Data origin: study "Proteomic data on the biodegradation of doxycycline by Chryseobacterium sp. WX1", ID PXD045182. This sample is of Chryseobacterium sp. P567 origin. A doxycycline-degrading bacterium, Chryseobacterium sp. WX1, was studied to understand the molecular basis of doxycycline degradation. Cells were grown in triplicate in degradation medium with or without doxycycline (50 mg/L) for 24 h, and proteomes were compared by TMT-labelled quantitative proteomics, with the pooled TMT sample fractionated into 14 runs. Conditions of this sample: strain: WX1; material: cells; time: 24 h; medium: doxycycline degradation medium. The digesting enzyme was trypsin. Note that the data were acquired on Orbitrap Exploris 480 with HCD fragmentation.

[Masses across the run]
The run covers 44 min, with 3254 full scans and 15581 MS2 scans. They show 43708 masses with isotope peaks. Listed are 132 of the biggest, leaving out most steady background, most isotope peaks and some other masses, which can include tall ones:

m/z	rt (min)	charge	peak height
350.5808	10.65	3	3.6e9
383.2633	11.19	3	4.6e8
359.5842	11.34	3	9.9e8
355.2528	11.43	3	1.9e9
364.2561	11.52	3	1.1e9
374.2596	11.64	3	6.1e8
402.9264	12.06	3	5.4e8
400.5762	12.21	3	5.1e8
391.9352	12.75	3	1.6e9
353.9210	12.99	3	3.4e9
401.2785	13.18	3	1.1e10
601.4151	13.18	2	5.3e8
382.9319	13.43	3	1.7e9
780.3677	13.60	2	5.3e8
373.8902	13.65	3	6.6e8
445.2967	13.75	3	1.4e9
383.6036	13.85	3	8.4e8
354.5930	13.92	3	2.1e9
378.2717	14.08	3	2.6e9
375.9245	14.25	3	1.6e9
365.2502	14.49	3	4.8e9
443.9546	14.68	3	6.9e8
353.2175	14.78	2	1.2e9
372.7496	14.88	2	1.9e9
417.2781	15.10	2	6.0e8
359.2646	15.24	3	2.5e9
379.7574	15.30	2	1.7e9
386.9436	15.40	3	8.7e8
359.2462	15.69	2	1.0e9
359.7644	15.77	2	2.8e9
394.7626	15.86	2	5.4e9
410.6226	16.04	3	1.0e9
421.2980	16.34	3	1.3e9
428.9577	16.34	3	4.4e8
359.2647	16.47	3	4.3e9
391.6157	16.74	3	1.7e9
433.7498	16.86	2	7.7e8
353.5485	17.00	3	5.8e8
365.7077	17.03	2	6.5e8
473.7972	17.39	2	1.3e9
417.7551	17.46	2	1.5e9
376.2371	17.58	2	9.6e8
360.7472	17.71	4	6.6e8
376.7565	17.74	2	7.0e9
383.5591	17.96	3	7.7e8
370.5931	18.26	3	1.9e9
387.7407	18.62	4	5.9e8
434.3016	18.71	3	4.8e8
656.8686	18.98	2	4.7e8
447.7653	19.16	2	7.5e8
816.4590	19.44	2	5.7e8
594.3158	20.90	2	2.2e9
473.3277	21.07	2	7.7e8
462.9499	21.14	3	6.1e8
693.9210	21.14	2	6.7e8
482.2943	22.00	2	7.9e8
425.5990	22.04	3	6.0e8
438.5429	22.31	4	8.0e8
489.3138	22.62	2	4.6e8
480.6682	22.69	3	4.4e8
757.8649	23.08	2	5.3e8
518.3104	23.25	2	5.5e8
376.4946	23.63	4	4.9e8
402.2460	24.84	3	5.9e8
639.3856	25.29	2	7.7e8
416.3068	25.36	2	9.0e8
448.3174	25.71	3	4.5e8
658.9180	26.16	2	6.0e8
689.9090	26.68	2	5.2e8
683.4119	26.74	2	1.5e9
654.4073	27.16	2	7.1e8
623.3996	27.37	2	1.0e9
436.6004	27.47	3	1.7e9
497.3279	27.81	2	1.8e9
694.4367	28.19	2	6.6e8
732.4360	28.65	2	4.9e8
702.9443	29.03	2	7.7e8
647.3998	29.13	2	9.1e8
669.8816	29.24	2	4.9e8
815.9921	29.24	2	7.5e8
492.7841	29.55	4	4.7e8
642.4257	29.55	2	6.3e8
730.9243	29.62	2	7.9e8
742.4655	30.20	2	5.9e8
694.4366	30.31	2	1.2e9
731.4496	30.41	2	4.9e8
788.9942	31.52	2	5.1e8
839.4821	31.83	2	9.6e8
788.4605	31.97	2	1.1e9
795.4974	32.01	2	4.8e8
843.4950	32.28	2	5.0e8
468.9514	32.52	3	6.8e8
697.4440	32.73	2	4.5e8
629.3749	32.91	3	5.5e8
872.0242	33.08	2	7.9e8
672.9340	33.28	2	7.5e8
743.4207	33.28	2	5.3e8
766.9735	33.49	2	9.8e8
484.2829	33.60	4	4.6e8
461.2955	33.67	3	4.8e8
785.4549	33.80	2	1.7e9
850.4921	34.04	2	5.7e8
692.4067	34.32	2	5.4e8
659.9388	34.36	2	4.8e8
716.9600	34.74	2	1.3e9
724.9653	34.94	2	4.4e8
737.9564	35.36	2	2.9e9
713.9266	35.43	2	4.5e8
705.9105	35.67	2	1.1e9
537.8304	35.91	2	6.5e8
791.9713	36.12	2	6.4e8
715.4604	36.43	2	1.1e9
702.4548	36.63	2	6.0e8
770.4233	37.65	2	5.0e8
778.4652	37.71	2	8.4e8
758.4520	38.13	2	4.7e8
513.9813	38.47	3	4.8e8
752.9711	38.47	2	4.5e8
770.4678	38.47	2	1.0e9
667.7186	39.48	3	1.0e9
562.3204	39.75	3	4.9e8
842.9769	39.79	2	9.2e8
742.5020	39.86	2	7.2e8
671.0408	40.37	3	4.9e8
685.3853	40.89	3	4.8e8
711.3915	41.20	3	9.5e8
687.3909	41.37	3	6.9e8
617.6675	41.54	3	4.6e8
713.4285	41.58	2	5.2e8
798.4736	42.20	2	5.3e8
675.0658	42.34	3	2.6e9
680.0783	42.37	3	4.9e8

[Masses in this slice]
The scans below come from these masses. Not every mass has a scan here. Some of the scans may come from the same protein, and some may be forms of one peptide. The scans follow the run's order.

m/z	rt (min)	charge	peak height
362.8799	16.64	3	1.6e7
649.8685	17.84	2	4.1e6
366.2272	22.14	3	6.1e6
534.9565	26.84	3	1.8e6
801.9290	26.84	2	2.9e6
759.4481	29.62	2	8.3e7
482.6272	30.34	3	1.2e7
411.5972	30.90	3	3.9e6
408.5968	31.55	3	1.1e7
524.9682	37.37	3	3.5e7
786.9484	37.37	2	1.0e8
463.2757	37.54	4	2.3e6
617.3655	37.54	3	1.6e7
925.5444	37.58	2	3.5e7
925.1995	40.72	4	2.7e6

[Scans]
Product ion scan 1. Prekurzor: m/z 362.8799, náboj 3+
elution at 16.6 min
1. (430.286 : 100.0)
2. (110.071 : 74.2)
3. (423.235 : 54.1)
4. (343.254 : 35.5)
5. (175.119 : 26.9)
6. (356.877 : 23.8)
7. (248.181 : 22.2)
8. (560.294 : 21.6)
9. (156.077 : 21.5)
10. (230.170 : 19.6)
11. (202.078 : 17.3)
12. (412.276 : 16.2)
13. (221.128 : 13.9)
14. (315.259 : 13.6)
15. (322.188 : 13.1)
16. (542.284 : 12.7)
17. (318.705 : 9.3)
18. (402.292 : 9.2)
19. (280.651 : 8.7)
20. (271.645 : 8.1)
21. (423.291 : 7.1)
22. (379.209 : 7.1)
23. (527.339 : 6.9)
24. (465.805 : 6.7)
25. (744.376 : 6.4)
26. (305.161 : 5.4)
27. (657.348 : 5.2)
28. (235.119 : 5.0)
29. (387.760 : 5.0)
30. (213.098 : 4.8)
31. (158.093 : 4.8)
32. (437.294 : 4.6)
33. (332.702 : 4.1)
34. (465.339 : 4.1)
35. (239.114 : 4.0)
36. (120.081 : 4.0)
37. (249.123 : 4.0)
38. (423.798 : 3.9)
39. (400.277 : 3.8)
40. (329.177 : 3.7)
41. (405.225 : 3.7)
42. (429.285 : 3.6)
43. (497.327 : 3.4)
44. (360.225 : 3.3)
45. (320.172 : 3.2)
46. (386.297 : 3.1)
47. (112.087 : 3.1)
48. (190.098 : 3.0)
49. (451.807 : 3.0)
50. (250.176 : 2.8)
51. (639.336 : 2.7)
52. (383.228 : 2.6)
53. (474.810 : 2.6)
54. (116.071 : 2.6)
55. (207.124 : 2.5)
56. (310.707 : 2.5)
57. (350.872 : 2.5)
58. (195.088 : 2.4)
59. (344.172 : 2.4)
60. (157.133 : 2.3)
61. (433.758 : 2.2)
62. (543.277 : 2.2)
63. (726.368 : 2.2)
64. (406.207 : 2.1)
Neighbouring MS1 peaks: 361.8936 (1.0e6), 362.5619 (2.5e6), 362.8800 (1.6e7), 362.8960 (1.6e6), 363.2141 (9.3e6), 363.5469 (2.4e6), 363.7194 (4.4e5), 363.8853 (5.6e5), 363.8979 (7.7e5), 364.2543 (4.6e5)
Possible identities:
1) (+229.16)-ISPHTFR [near certain, 99%]
Explained peaks: 110.071 [immonium H], 112.087 [immonium R-NH3], 120.081 [immonium F], 158.093 [y1-NH3], 175.119 [y1], 207.124 [int PH-CO], 221.128 [int TF-CO], 230.170 [cleaved tag], 235.119 [int PH], 239.114 [int HT], 249.123 [int TF], 271.645 [y4-H2O^2], 280.651 [y4^2], 305.161 [y2-NH3], 315.259 [a1], 320.172 [y5-H2O^2], 322.188 [y2], 329.177 [y5^2], 332.702 [b4^2], 343.254 [b1], 356.877 [precursor-H2O^3], 383.228 [b5^2], 402.292 [a2], 405.225 [y3-H2O], 406.207 [y3-NH3], 412.276 [b2-H2O], 423.235 [y3], 430.286 [b2], 527.339 [b3], 542.284 [y4-H2O], 560.294 [y4], 639.336 [y5-H2O], 657.348 [y5], 726.368 [y6-H2O], 744.376 [y6]

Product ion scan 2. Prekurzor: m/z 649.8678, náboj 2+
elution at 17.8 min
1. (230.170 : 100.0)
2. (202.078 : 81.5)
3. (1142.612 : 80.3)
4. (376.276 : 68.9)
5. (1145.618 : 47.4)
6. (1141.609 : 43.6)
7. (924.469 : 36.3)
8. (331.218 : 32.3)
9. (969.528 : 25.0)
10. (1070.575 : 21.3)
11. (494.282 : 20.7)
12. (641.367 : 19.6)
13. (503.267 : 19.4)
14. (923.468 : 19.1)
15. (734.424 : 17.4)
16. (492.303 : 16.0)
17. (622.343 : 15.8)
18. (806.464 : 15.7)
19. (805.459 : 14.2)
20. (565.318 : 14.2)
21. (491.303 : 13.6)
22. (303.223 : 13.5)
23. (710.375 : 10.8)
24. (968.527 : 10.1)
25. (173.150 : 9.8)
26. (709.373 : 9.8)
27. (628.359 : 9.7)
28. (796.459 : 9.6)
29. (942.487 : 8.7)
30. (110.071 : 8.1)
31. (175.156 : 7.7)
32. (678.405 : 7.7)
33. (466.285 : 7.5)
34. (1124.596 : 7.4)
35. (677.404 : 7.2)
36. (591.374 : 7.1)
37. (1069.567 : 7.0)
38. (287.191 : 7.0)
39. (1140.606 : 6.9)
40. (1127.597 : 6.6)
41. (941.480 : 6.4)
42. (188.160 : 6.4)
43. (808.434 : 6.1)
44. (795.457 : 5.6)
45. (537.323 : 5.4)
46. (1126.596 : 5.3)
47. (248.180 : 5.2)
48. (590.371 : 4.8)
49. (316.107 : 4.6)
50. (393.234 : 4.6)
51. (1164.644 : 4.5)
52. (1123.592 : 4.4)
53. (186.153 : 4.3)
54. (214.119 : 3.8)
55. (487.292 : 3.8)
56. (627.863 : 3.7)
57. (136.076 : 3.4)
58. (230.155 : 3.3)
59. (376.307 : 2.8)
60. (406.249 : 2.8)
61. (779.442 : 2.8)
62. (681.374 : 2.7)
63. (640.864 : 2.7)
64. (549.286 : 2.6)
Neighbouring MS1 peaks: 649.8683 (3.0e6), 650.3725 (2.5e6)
Possible identities:
1) (+229.16)-TYAGSVDK(+229.16) [very likely, 90%]
Explained peaks: 136.076 [immonium Y], 230.170 [cleaved tag], 303.223 [a1], 331.218 [b1], 376.276 [y1], 466.285 [a2], 491.303 [y2], 494.282 [b2], 537.323 [a3], 565.318 [b3], 590.371 [y3], 622.343 [b4], 640.864 [precursor-H2O^2], 677.404 [y4], 681.374 [a5], 709.373 [b5], 734.424 [y5], 805.459 [y6], 808.434 [b6], 923.468 [b7], 968.527 [y7]

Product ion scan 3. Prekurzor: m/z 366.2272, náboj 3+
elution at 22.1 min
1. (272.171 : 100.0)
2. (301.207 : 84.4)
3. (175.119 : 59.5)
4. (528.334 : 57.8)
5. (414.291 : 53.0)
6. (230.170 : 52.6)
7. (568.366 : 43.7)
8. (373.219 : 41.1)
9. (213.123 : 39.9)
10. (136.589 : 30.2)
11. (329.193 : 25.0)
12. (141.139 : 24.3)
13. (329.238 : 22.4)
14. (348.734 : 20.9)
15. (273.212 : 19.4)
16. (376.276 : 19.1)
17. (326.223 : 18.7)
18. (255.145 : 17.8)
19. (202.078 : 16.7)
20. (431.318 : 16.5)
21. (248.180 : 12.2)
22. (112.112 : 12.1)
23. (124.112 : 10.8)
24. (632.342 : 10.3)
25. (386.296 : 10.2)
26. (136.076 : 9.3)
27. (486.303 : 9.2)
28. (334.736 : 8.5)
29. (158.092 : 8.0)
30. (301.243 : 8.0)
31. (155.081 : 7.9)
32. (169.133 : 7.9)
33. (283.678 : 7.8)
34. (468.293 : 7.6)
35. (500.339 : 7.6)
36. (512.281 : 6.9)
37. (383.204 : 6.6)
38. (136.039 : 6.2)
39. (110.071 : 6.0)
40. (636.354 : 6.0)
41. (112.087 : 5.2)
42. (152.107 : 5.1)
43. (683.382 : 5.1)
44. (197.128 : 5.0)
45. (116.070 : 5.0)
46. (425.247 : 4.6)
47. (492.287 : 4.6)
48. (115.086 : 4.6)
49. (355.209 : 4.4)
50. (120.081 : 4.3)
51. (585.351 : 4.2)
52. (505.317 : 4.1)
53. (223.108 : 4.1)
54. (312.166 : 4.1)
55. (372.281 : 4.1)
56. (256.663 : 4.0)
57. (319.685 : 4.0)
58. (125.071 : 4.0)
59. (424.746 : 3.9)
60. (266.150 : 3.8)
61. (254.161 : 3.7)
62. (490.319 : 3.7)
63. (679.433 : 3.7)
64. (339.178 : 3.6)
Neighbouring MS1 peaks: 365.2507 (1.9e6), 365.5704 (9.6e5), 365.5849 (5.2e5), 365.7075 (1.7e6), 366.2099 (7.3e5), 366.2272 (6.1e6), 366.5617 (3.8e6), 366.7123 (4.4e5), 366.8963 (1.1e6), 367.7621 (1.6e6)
Possible identities:
1) (+229.16)-ALNT(-18.01)LTPR [very likely, 90%]
Explained peaks: 112.087 [immonium R-NH3], 136.589 [y2^2], 158.092 [y1-NH3], 169.133 [int T(-18.01)L-CO], 175.119 [y1], 197.128 [int T(-18.01)L], 230.170 [cleaved tag], 254.161 [y2-H2O], 255.145 [y2-NH3], 272.171 [y2], 273.212 [a1], 301.207 [b1], 355.209 [y3-H2O], 373.219 [y3], 386.296 [a2], 414.291 [b2], 468.293 [y4-H2O], 486.303 [y4], 500.339 [a3], 528.334 [b3], 683.382 [y6]

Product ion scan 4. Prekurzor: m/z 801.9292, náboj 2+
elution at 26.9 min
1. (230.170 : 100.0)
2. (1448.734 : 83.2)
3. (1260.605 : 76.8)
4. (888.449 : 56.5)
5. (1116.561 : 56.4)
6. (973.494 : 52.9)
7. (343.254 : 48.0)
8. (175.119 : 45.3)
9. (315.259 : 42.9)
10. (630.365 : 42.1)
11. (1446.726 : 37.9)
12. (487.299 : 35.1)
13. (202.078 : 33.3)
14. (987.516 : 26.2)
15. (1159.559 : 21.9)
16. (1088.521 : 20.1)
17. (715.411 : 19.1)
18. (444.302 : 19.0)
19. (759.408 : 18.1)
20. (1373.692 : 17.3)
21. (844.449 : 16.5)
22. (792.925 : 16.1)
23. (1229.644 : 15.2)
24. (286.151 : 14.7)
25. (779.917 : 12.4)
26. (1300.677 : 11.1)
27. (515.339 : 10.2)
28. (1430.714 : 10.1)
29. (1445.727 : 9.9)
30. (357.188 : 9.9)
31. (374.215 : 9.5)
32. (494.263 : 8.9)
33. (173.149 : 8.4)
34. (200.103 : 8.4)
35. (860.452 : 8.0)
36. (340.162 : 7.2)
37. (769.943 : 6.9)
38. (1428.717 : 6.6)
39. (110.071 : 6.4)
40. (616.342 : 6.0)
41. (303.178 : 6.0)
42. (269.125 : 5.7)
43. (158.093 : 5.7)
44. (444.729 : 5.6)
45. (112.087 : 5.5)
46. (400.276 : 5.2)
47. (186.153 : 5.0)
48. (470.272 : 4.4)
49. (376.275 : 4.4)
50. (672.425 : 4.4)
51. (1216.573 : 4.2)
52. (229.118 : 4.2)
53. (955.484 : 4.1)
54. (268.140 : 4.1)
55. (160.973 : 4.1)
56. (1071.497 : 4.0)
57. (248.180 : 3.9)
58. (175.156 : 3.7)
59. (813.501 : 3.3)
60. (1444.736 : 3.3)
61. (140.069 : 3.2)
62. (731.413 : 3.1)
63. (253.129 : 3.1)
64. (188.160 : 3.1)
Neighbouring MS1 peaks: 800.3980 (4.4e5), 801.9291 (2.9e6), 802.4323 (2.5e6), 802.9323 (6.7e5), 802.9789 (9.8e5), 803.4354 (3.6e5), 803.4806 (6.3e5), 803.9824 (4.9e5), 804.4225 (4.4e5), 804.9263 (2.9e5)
Possible identities:
1) (+229.16)-ITADEEVELAQR [near certain, 99%]
Explained peaks: 112.087 [immonium R-NH3], 158.093 [y1-NH3], 175.119 [y1], 200.103 [int AQ], 229.118 [int EV], 230.170 [cleaved tag], 286.151 [y2-NH3], 303.178 [y2], 315.259 [a1], 343.254 [b1], 357.188 [y3-NH3], 374.215 [y3], 444.302 [b2], 470.272 [y4-NH3], 487.299 [y4], 515.339 [b3], 616.342 [y5], 630.365 [b4], 715.411 [y6], 731.413 [a5], 759.408 [b5], 792.925 [precursor-H2O^2], 844.449 [y7], 860.452 [a6], 888.449 [b6], 955.484 [y8-H2O], 973.494 [y8], 987.516 [b7], 1071.497 [y9-NH3], 1088.521 [y9], 1116.561 [b8], 1159.559 [y10], 1229.644 [b9], 1260.605 [y11], 1300.677 [b10]

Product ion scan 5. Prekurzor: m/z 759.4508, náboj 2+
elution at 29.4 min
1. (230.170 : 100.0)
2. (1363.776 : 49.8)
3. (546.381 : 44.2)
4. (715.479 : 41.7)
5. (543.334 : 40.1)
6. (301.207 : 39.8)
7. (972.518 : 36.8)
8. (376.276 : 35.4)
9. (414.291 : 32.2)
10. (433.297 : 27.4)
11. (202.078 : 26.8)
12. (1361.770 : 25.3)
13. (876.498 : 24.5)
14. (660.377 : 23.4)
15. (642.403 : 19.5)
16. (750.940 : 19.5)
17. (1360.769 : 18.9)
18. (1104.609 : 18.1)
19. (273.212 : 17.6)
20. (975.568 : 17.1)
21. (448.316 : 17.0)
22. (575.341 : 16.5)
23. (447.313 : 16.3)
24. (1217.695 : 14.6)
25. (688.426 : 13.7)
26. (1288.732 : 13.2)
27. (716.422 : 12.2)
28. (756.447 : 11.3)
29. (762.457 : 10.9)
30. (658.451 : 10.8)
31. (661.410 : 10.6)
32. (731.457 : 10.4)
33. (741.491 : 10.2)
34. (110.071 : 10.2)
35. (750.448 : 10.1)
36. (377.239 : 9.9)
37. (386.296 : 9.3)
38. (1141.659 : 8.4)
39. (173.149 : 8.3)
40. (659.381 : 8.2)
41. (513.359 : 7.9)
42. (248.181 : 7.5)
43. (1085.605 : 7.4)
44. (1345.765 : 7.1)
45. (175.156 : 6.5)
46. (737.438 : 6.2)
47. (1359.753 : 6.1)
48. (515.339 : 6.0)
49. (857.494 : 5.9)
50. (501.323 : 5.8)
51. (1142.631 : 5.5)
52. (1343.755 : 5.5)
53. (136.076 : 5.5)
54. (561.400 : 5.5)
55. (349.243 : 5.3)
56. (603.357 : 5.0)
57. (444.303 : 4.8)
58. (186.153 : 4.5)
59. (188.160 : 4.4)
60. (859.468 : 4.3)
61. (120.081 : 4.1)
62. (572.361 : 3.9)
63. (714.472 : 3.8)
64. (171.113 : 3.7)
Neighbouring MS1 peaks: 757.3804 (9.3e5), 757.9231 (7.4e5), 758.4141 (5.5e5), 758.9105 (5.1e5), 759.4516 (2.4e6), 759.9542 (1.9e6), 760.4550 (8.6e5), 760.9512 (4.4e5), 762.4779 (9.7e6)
Possible identities:
1) (+229.16)-AIEVNTDLGK(+229.16) [near certain, 99%]
Explained peaks: 171.113 [int LG], 230.170 [cleaved tag], 273.212 [a1], 301.207 [b1], 376.276 [y1], 386.296 [a2], 414.291 [b2], 433.297 [y2], 515.339 [a3], 543.334 [b3], 546.381 [y3], 642.403 [b4], 661.410 [y4], 750.448 [precursor-H2O^2], 750.940 [precursor-NH3^2], 756.447 [b5], 762.457 [y5], 857.494 [b6], 859.468 [y6-NH3], 876.498 [y6], 972.518 [b7], 975.568 [y7], 1085.605 [b8], 1104.609 [y8], 1142.631 [b9], 1217.695 [y9]

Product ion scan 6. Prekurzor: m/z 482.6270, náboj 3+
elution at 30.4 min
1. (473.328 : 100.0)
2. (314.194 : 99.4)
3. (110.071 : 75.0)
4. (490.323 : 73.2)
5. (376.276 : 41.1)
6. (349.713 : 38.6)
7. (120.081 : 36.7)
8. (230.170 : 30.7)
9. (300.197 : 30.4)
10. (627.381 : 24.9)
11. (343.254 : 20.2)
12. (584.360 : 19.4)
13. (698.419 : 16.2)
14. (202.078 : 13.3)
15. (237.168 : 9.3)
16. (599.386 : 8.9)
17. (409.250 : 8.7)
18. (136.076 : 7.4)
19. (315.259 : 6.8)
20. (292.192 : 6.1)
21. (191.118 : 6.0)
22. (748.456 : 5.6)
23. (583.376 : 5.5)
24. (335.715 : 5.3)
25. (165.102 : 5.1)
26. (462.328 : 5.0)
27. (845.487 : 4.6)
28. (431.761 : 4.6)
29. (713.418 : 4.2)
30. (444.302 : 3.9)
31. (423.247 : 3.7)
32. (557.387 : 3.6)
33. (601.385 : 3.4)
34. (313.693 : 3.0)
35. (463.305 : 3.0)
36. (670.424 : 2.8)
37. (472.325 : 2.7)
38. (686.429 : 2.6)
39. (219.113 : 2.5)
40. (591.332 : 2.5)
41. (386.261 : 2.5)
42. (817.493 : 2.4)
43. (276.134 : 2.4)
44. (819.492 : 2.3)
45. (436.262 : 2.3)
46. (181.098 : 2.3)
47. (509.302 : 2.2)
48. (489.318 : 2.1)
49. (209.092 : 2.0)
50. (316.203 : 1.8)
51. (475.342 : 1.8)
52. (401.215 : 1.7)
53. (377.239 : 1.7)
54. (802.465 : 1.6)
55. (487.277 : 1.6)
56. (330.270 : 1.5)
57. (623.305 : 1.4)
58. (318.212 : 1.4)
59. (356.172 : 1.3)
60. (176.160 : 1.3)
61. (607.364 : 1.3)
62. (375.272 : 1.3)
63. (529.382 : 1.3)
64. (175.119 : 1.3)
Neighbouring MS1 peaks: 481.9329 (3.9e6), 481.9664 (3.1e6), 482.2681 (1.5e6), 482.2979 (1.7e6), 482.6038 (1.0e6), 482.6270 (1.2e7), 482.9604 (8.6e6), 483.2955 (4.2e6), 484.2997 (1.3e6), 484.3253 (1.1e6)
Possible identities:
1) (+229.16)-IFHAFQPK(+229.16) [near certain, 99%]
Explained peaks: 110.071 [immonium H], 120.081 [immonium F], 191.118 [int AF-CO], 219.113 [int AF], 230.170 [cleaved tag], 237.168 [y2^2], 276.134 [int FQ], 314.194 [b3^2], 315.259 [a1], 343.254 [b1], 349.713 [b4^2], 356.172 [int FHA], 376.276 [y1], 423.247 [b5^2], 462.328 [a2], 473.328 [y2], 487.277 [b6^2], 490.323 [b2], 583.376 [y3-H2O], 584.360 [y3-NH3], 599.386 [a3], 601.385 [y3], 627.381 [b3], 670.424 [a4], 698.419 [b4], 748.456 [y4], 802.465 [y5-NH3], 817.493 [a5], 819.492 [y5], 845.487 [b5]

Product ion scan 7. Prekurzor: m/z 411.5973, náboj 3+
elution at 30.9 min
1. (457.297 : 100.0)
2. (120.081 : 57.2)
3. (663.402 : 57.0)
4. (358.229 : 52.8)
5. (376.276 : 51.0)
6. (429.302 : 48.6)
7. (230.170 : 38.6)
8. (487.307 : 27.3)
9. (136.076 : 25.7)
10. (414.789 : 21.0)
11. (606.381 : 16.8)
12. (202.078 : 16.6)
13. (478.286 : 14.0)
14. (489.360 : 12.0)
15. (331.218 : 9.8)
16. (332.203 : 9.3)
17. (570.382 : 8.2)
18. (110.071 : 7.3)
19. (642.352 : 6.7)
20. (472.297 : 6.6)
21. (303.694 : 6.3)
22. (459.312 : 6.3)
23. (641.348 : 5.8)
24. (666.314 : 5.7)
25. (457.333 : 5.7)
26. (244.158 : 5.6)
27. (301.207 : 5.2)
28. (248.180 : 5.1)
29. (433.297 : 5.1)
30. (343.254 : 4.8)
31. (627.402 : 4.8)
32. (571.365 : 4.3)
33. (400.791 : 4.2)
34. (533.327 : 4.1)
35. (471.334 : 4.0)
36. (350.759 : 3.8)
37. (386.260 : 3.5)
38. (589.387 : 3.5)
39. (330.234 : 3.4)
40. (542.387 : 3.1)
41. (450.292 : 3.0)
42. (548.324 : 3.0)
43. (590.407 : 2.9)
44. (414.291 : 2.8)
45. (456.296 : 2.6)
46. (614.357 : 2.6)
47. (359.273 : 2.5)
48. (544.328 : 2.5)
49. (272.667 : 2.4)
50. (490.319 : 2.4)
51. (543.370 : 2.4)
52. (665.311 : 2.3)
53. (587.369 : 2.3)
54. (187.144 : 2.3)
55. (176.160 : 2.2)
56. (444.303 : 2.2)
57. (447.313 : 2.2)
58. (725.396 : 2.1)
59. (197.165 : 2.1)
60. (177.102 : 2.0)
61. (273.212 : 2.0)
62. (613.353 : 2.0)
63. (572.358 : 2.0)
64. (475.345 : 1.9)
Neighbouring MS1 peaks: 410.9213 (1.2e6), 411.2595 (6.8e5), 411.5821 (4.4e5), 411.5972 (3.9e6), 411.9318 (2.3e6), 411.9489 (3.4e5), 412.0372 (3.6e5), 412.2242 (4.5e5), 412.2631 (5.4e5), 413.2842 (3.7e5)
Possible identities:
1) (+229.16)-AGVIGFT(-18.01)K(+229.16) [very likely, 90%]
Explained peaks: 120.081 [immonium F], 230.170 [cleaved tag], 273.212 [a1], 301.207 [b1], 303.694 [y3^2], 330.234 [a2], 332.203 [y4^2], 358.229 [b2], 376.276 [y1], 429.302 [a3], 457.297 [b3], 459.312 [y2], 542.387 [a4], 570.382 [b4], 606.381 [y3], 627.402 [b5], 663.402 [y4]

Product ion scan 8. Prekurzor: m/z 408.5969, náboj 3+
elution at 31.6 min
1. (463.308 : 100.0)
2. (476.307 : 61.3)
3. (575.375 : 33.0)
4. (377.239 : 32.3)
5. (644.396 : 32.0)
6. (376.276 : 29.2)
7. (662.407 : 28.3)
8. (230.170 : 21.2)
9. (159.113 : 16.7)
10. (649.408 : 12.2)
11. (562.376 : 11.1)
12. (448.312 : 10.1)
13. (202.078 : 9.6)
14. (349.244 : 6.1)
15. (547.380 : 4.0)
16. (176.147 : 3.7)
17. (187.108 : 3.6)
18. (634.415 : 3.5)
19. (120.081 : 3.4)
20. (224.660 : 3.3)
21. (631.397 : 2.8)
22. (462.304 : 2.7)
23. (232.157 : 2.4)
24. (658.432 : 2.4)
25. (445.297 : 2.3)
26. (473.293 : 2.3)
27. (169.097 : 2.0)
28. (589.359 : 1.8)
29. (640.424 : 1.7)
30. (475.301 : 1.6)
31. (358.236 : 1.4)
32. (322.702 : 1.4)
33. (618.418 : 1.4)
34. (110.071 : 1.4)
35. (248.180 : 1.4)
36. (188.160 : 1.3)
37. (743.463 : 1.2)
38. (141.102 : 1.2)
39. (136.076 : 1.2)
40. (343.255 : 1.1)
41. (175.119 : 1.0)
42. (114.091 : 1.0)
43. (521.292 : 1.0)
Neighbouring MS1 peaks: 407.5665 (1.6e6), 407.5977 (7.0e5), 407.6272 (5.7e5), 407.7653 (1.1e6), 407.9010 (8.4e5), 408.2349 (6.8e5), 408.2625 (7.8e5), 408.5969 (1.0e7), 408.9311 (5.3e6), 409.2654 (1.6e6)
Possible identities:
1) (+229.16)-FVVSVSK(+229.16) [near certain, 99%]
Explained peaks: 120.081 [immonium F], 159.113 [int VS-CO], 169.097 [int VS-H2O], 187.108 [int VS], 230.170 [cleaved tag], 232.157 [y2^2], 349.244 [a1], 376.276 [y1], 377.239 [b1], 445.297 [y2-H2O], 448.312 [a2], 463.308 [y2], 476.307 [b2], 547.380 [a3], 562.376 [y3], 575.375 [b3], 631.397 [y4-H2O], 634.415 [a4], 644.396 [b4-H2O], 649.408 [y4], 662.407 [b4], 743.463 [b5-H2O]

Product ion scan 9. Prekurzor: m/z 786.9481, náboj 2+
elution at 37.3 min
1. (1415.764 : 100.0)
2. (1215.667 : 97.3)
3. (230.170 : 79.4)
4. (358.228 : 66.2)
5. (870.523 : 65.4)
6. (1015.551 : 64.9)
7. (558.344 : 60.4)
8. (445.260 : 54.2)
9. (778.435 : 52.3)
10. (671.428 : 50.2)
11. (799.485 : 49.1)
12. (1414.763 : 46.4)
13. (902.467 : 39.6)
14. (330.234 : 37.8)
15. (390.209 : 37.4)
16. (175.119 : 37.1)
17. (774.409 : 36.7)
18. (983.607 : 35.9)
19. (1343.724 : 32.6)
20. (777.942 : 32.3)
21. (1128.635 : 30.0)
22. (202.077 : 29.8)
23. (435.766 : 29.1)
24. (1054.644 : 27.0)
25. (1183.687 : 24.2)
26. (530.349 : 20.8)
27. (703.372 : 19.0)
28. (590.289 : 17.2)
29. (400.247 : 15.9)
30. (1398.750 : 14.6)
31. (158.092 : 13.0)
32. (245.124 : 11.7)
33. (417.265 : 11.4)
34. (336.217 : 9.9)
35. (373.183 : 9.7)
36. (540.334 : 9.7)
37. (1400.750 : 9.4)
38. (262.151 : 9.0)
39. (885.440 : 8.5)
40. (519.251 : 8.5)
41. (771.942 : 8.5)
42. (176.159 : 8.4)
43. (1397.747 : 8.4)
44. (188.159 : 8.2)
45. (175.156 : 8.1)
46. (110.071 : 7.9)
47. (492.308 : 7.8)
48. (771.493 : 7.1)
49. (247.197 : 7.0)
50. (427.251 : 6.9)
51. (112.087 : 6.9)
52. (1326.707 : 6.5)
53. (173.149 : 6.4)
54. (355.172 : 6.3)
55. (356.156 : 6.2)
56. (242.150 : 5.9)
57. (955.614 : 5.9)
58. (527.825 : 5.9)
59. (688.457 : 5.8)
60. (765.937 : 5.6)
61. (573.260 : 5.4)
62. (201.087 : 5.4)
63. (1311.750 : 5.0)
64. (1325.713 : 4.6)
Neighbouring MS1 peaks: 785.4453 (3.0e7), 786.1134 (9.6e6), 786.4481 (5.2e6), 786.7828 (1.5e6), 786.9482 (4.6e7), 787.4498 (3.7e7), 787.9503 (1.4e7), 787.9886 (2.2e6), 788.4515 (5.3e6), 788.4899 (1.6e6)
Possible identities:
1) (+229.16)-QSILQALAEQSR [near certain, 99%]
Explained peaks: 112.087 [immonium R-NH3], 158.092 [y1-NH3], 175.119 [y1], 201.087 [int AE], 230.170 [cleaved tag], 242.150 [int LQ], 245.124 [y2-NH3], 262.151 [y2], 330.234 [a1], 358.228 [b1], 373.183 [y3-NH3], 390.209 [y3], 417.265 [a2], 427.251 [b2-H2O], 445.260 [b2], 519.251 [y4], 530.349 [a3], 540.334 [b3-H2O], 558.344 [b3], 573.260 [y5-NH3], 590.289 [y5], 671.428 [b4], 703.372 [y6], 771.493 [a5], 774.409 [y7], 777.942 [precursor-H2O^2], 778.435 [precursor-NH3^2], 799.485 [b5], 870.523 [b6], 885.440 [y8-NH3], 902.467 [y8], 955.614 [a7], 983.607 [b7], 1015.551 [y9], 1054.644 [b8], 1128.635 [y10], 1183.687 [b9], 1215.667 [y11], 1311.750 [b10]

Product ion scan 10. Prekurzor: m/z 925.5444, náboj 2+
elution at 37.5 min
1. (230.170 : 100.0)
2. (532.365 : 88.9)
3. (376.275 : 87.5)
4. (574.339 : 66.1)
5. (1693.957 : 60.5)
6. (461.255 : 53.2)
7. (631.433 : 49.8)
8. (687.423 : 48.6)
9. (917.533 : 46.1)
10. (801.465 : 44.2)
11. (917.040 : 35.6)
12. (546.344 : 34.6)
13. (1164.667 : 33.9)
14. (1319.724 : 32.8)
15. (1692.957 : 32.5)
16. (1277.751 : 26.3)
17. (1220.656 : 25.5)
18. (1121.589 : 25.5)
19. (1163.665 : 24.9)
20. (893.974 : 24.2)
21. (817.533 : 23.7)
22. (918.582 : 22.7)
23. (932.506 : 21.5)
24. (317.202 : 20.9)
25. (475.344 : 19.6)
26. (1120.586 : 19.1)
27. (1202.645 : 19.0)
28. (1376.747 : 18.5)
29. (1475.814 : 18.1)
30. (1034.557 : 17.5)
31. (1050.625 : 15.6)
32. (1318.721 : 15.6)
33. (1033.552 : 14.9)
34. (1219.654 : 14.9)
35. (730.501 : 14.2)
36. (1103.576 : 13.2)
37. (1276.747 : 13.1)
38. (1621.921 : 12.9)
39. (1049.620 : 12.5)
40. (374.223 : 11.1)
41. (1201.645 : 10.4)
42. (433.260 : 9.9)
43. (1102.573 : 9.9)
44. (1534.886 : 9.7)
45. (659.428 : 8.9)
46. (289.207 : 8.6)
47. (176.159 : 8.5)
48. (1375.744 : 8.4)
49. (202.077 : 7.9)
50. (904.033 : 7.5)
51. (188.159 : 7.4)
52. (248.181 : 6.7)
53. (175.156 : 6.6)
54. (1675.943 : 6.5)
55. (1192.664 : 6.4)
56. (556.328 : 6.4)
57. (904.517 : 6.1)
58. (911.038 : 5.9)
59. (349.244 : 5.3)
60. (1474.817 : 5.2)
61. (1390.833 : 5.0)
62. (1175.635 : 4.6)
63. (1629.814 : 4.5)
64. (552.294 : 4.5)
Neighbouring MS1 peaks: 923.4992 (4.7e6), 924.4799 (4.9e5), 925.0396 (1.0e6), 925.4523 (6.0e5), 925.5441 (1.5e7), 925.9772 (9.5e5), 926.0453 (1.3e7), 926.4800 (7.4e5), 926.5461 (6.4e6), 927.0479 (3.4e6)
Possible identities:
1) (+229.16)-SGSIINMTSVVGVK(+229.16) [near certain, 99%]
Explained peaks: 230.170 [cleaved tag], 289.207 [a1], 317.202 [b1], 374.223 [b2], 376.275 [y1], 433.260 [a3], 461.255 [b3], 475.344 [y2], 532.365 [y3], 546.344 [a4], 556.328 [b4-H2O], 574.339 [b4], 631.433 [y4], 659.428 [a5], 687.423 [b5], 730.501 [y5], 801.465 [b6], 817.533 [y6], 904.517 [a7], 918.582 [y7], 932.506 [b7], 1033.552 [b8], 1034.557 [b8 isotope], 1049.620 [y8], 1050.625 [y8 isotope], 1102.573 [b9-H2O], 1103.576 [b9-H2O isotope], 1120.586 [b9], 1121.589 [b9 isotope], 1163.665 [y9], 1164.667 [y9 isotope], 1201.645 [b10-H2O], 1219.654 [b10], 1276.747 [y10], 1318.721 [b11], 1375.744 [b12], 1474.817 [b13]

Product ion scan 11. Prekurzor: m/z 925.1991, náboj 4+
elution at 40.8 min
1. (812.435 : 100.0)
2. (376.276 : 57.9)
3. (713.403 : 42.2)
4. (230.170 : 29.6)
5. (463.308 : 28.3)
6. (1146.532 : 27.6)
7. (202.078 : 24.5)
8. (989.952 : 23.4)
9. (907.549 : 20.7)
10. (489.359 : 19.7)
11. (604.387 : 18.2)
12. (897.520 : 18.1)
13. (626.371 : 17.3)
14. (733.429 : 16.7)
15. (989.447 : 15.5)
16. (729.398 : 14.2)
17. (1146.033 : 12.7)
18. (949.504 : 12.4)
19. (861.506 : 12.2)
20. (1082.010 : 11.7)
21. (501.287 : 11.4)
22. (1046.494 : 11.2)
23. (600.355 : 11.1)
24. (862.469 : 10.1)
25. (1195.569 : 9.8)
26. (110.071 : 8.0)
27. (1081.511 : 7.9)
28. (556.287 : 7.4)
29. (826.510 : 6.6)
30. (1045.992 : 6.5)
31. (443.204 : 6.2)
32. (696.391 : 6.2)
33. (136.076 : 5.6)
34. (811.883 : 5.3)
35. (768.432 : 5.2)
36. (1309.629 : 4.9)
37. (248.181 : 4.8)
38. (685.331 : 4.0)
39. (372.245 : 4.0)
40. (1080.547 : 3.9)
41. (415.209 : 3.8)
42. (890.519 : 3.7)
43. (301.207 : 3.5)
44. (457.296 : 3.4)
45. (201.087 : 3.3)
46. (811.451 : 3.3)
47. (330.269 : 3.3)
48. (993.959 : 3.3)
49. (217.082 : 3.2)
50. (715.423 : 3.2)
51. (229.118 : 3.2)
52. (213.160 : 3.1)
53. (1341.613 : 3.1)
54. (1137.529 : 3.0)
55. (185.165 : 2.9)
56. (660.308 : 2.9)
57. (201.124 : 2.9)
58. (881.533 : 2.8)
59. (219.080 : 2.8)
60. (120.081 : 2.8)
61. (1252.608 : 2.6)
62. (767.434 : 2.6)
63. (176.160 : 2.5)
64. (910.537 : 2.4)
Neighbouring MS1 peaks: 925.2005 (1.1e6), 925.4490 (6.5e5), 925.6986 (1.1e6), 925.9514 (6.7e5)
Possible identities:
1) AYAHLEQENERPPSPEELAEVLDMSEEDIK(+229.16) [near certain, 99%]
Explained peaks: 110.071 [immonium H], 136.076 [immonium Y], 230.170 [cleaved tag], 376.276 [y1], 415.209 [a4], 443.204 [b4], 489.359 [y2], 556.287 [b5], 604.387 [y3], 685.331 [b6], 715.423 [y4-H2O], 733.429 [y4], 811.883 [b14^2], 862.469 [y5], 949.504 [y6], 989.447 [b17^2], 989.952 [b17^2 isotope], 1045.992 [b18^2], 1046.494 [b18^2 isotope], 1080.547 [y7], 1081.511 [b19^2], 1082.010 [b19^2 isotope], 1137.529 [b20-NH3^2], 1146.033 [b20^2], 1146.532 [b20^2 isotope], 1195.569 [y8], 1309.629 [b23^2], 1341.613 [b11]

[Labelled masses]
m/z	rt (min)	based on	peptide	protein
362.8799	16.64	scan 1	(+229.16)-ISPHTFR	xerD
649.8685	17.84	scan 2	(+229.16)-TYAGSVDK(+229.16)	fabG
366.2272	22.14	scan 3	(+229.16)-ALNT(-18.01)LTPR	rpoD
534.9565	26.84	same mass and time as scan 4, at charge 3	(+229.16)-ITADEEVELAQR	rpoD
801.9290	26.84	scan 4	(+229.16)-ITADEEVELAQR	rpoD
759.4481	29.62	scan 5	(+229.16)-AIEVNTDLGK(+229.16)	xerD
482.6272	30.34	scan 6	(+229.16)-IFHAFQPK(+229.16)	DUF47 domain-containing protein (A0A1Z3VXT4)
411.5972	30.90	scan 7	(+229.16)-AGVIGFT(-18.01)K(+229.16)	fabG
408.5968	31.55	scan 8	(+229.16)-FVVSVSK(+229.16)	rpoD
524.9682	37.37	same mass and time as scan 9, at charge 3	(+229.16)-QSILQALAEQSR	rpoD
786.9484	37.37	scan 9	(+229.16)-QSILQALAEQSR	rpoD
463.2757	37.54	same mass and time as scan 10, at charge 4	(+229.16)-SGSIINMTSVVGVK(+229.16)	fabG
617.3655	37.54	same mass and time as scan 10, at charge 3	(+229.16)-SGSIINMTSVVGVK(+229.16)	fabG
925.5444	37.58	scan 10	(+229.16)-SGSIINMTSVVGVK(+229.16)	fabG
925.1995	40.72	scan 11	AYAHLEQENERPPSPEELAEVLDMSEEDIK(+229.16)	rpoD

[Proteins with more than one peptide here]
- Scans 1 and 5: 2 peptides of Tyrosine recombinase XerC (xerD, A0A411DP27, Chryseobacterium indologenes). These scans cover residues 125-134 and 242-248 of its 304 residues.
- Scans 2, 7 and 10: 3 peptides of 3-oxoacyl-[acyl-carrier-protein] reductase (fabG, A0A1Z3W666, Chryseobacterium indologenes). These scans cover residues 36-43, 134-147 and 160-167 of its 247 residues.
- Scans 3, 4, 8, 9 and 11: 5 peptides of RpoD (rpoD, Q5ICN6, Chryseobacterium indologenes). These scans cover residues 31-42, 61-67, 112-123, 141-170 and 222-229 of its 288 residues.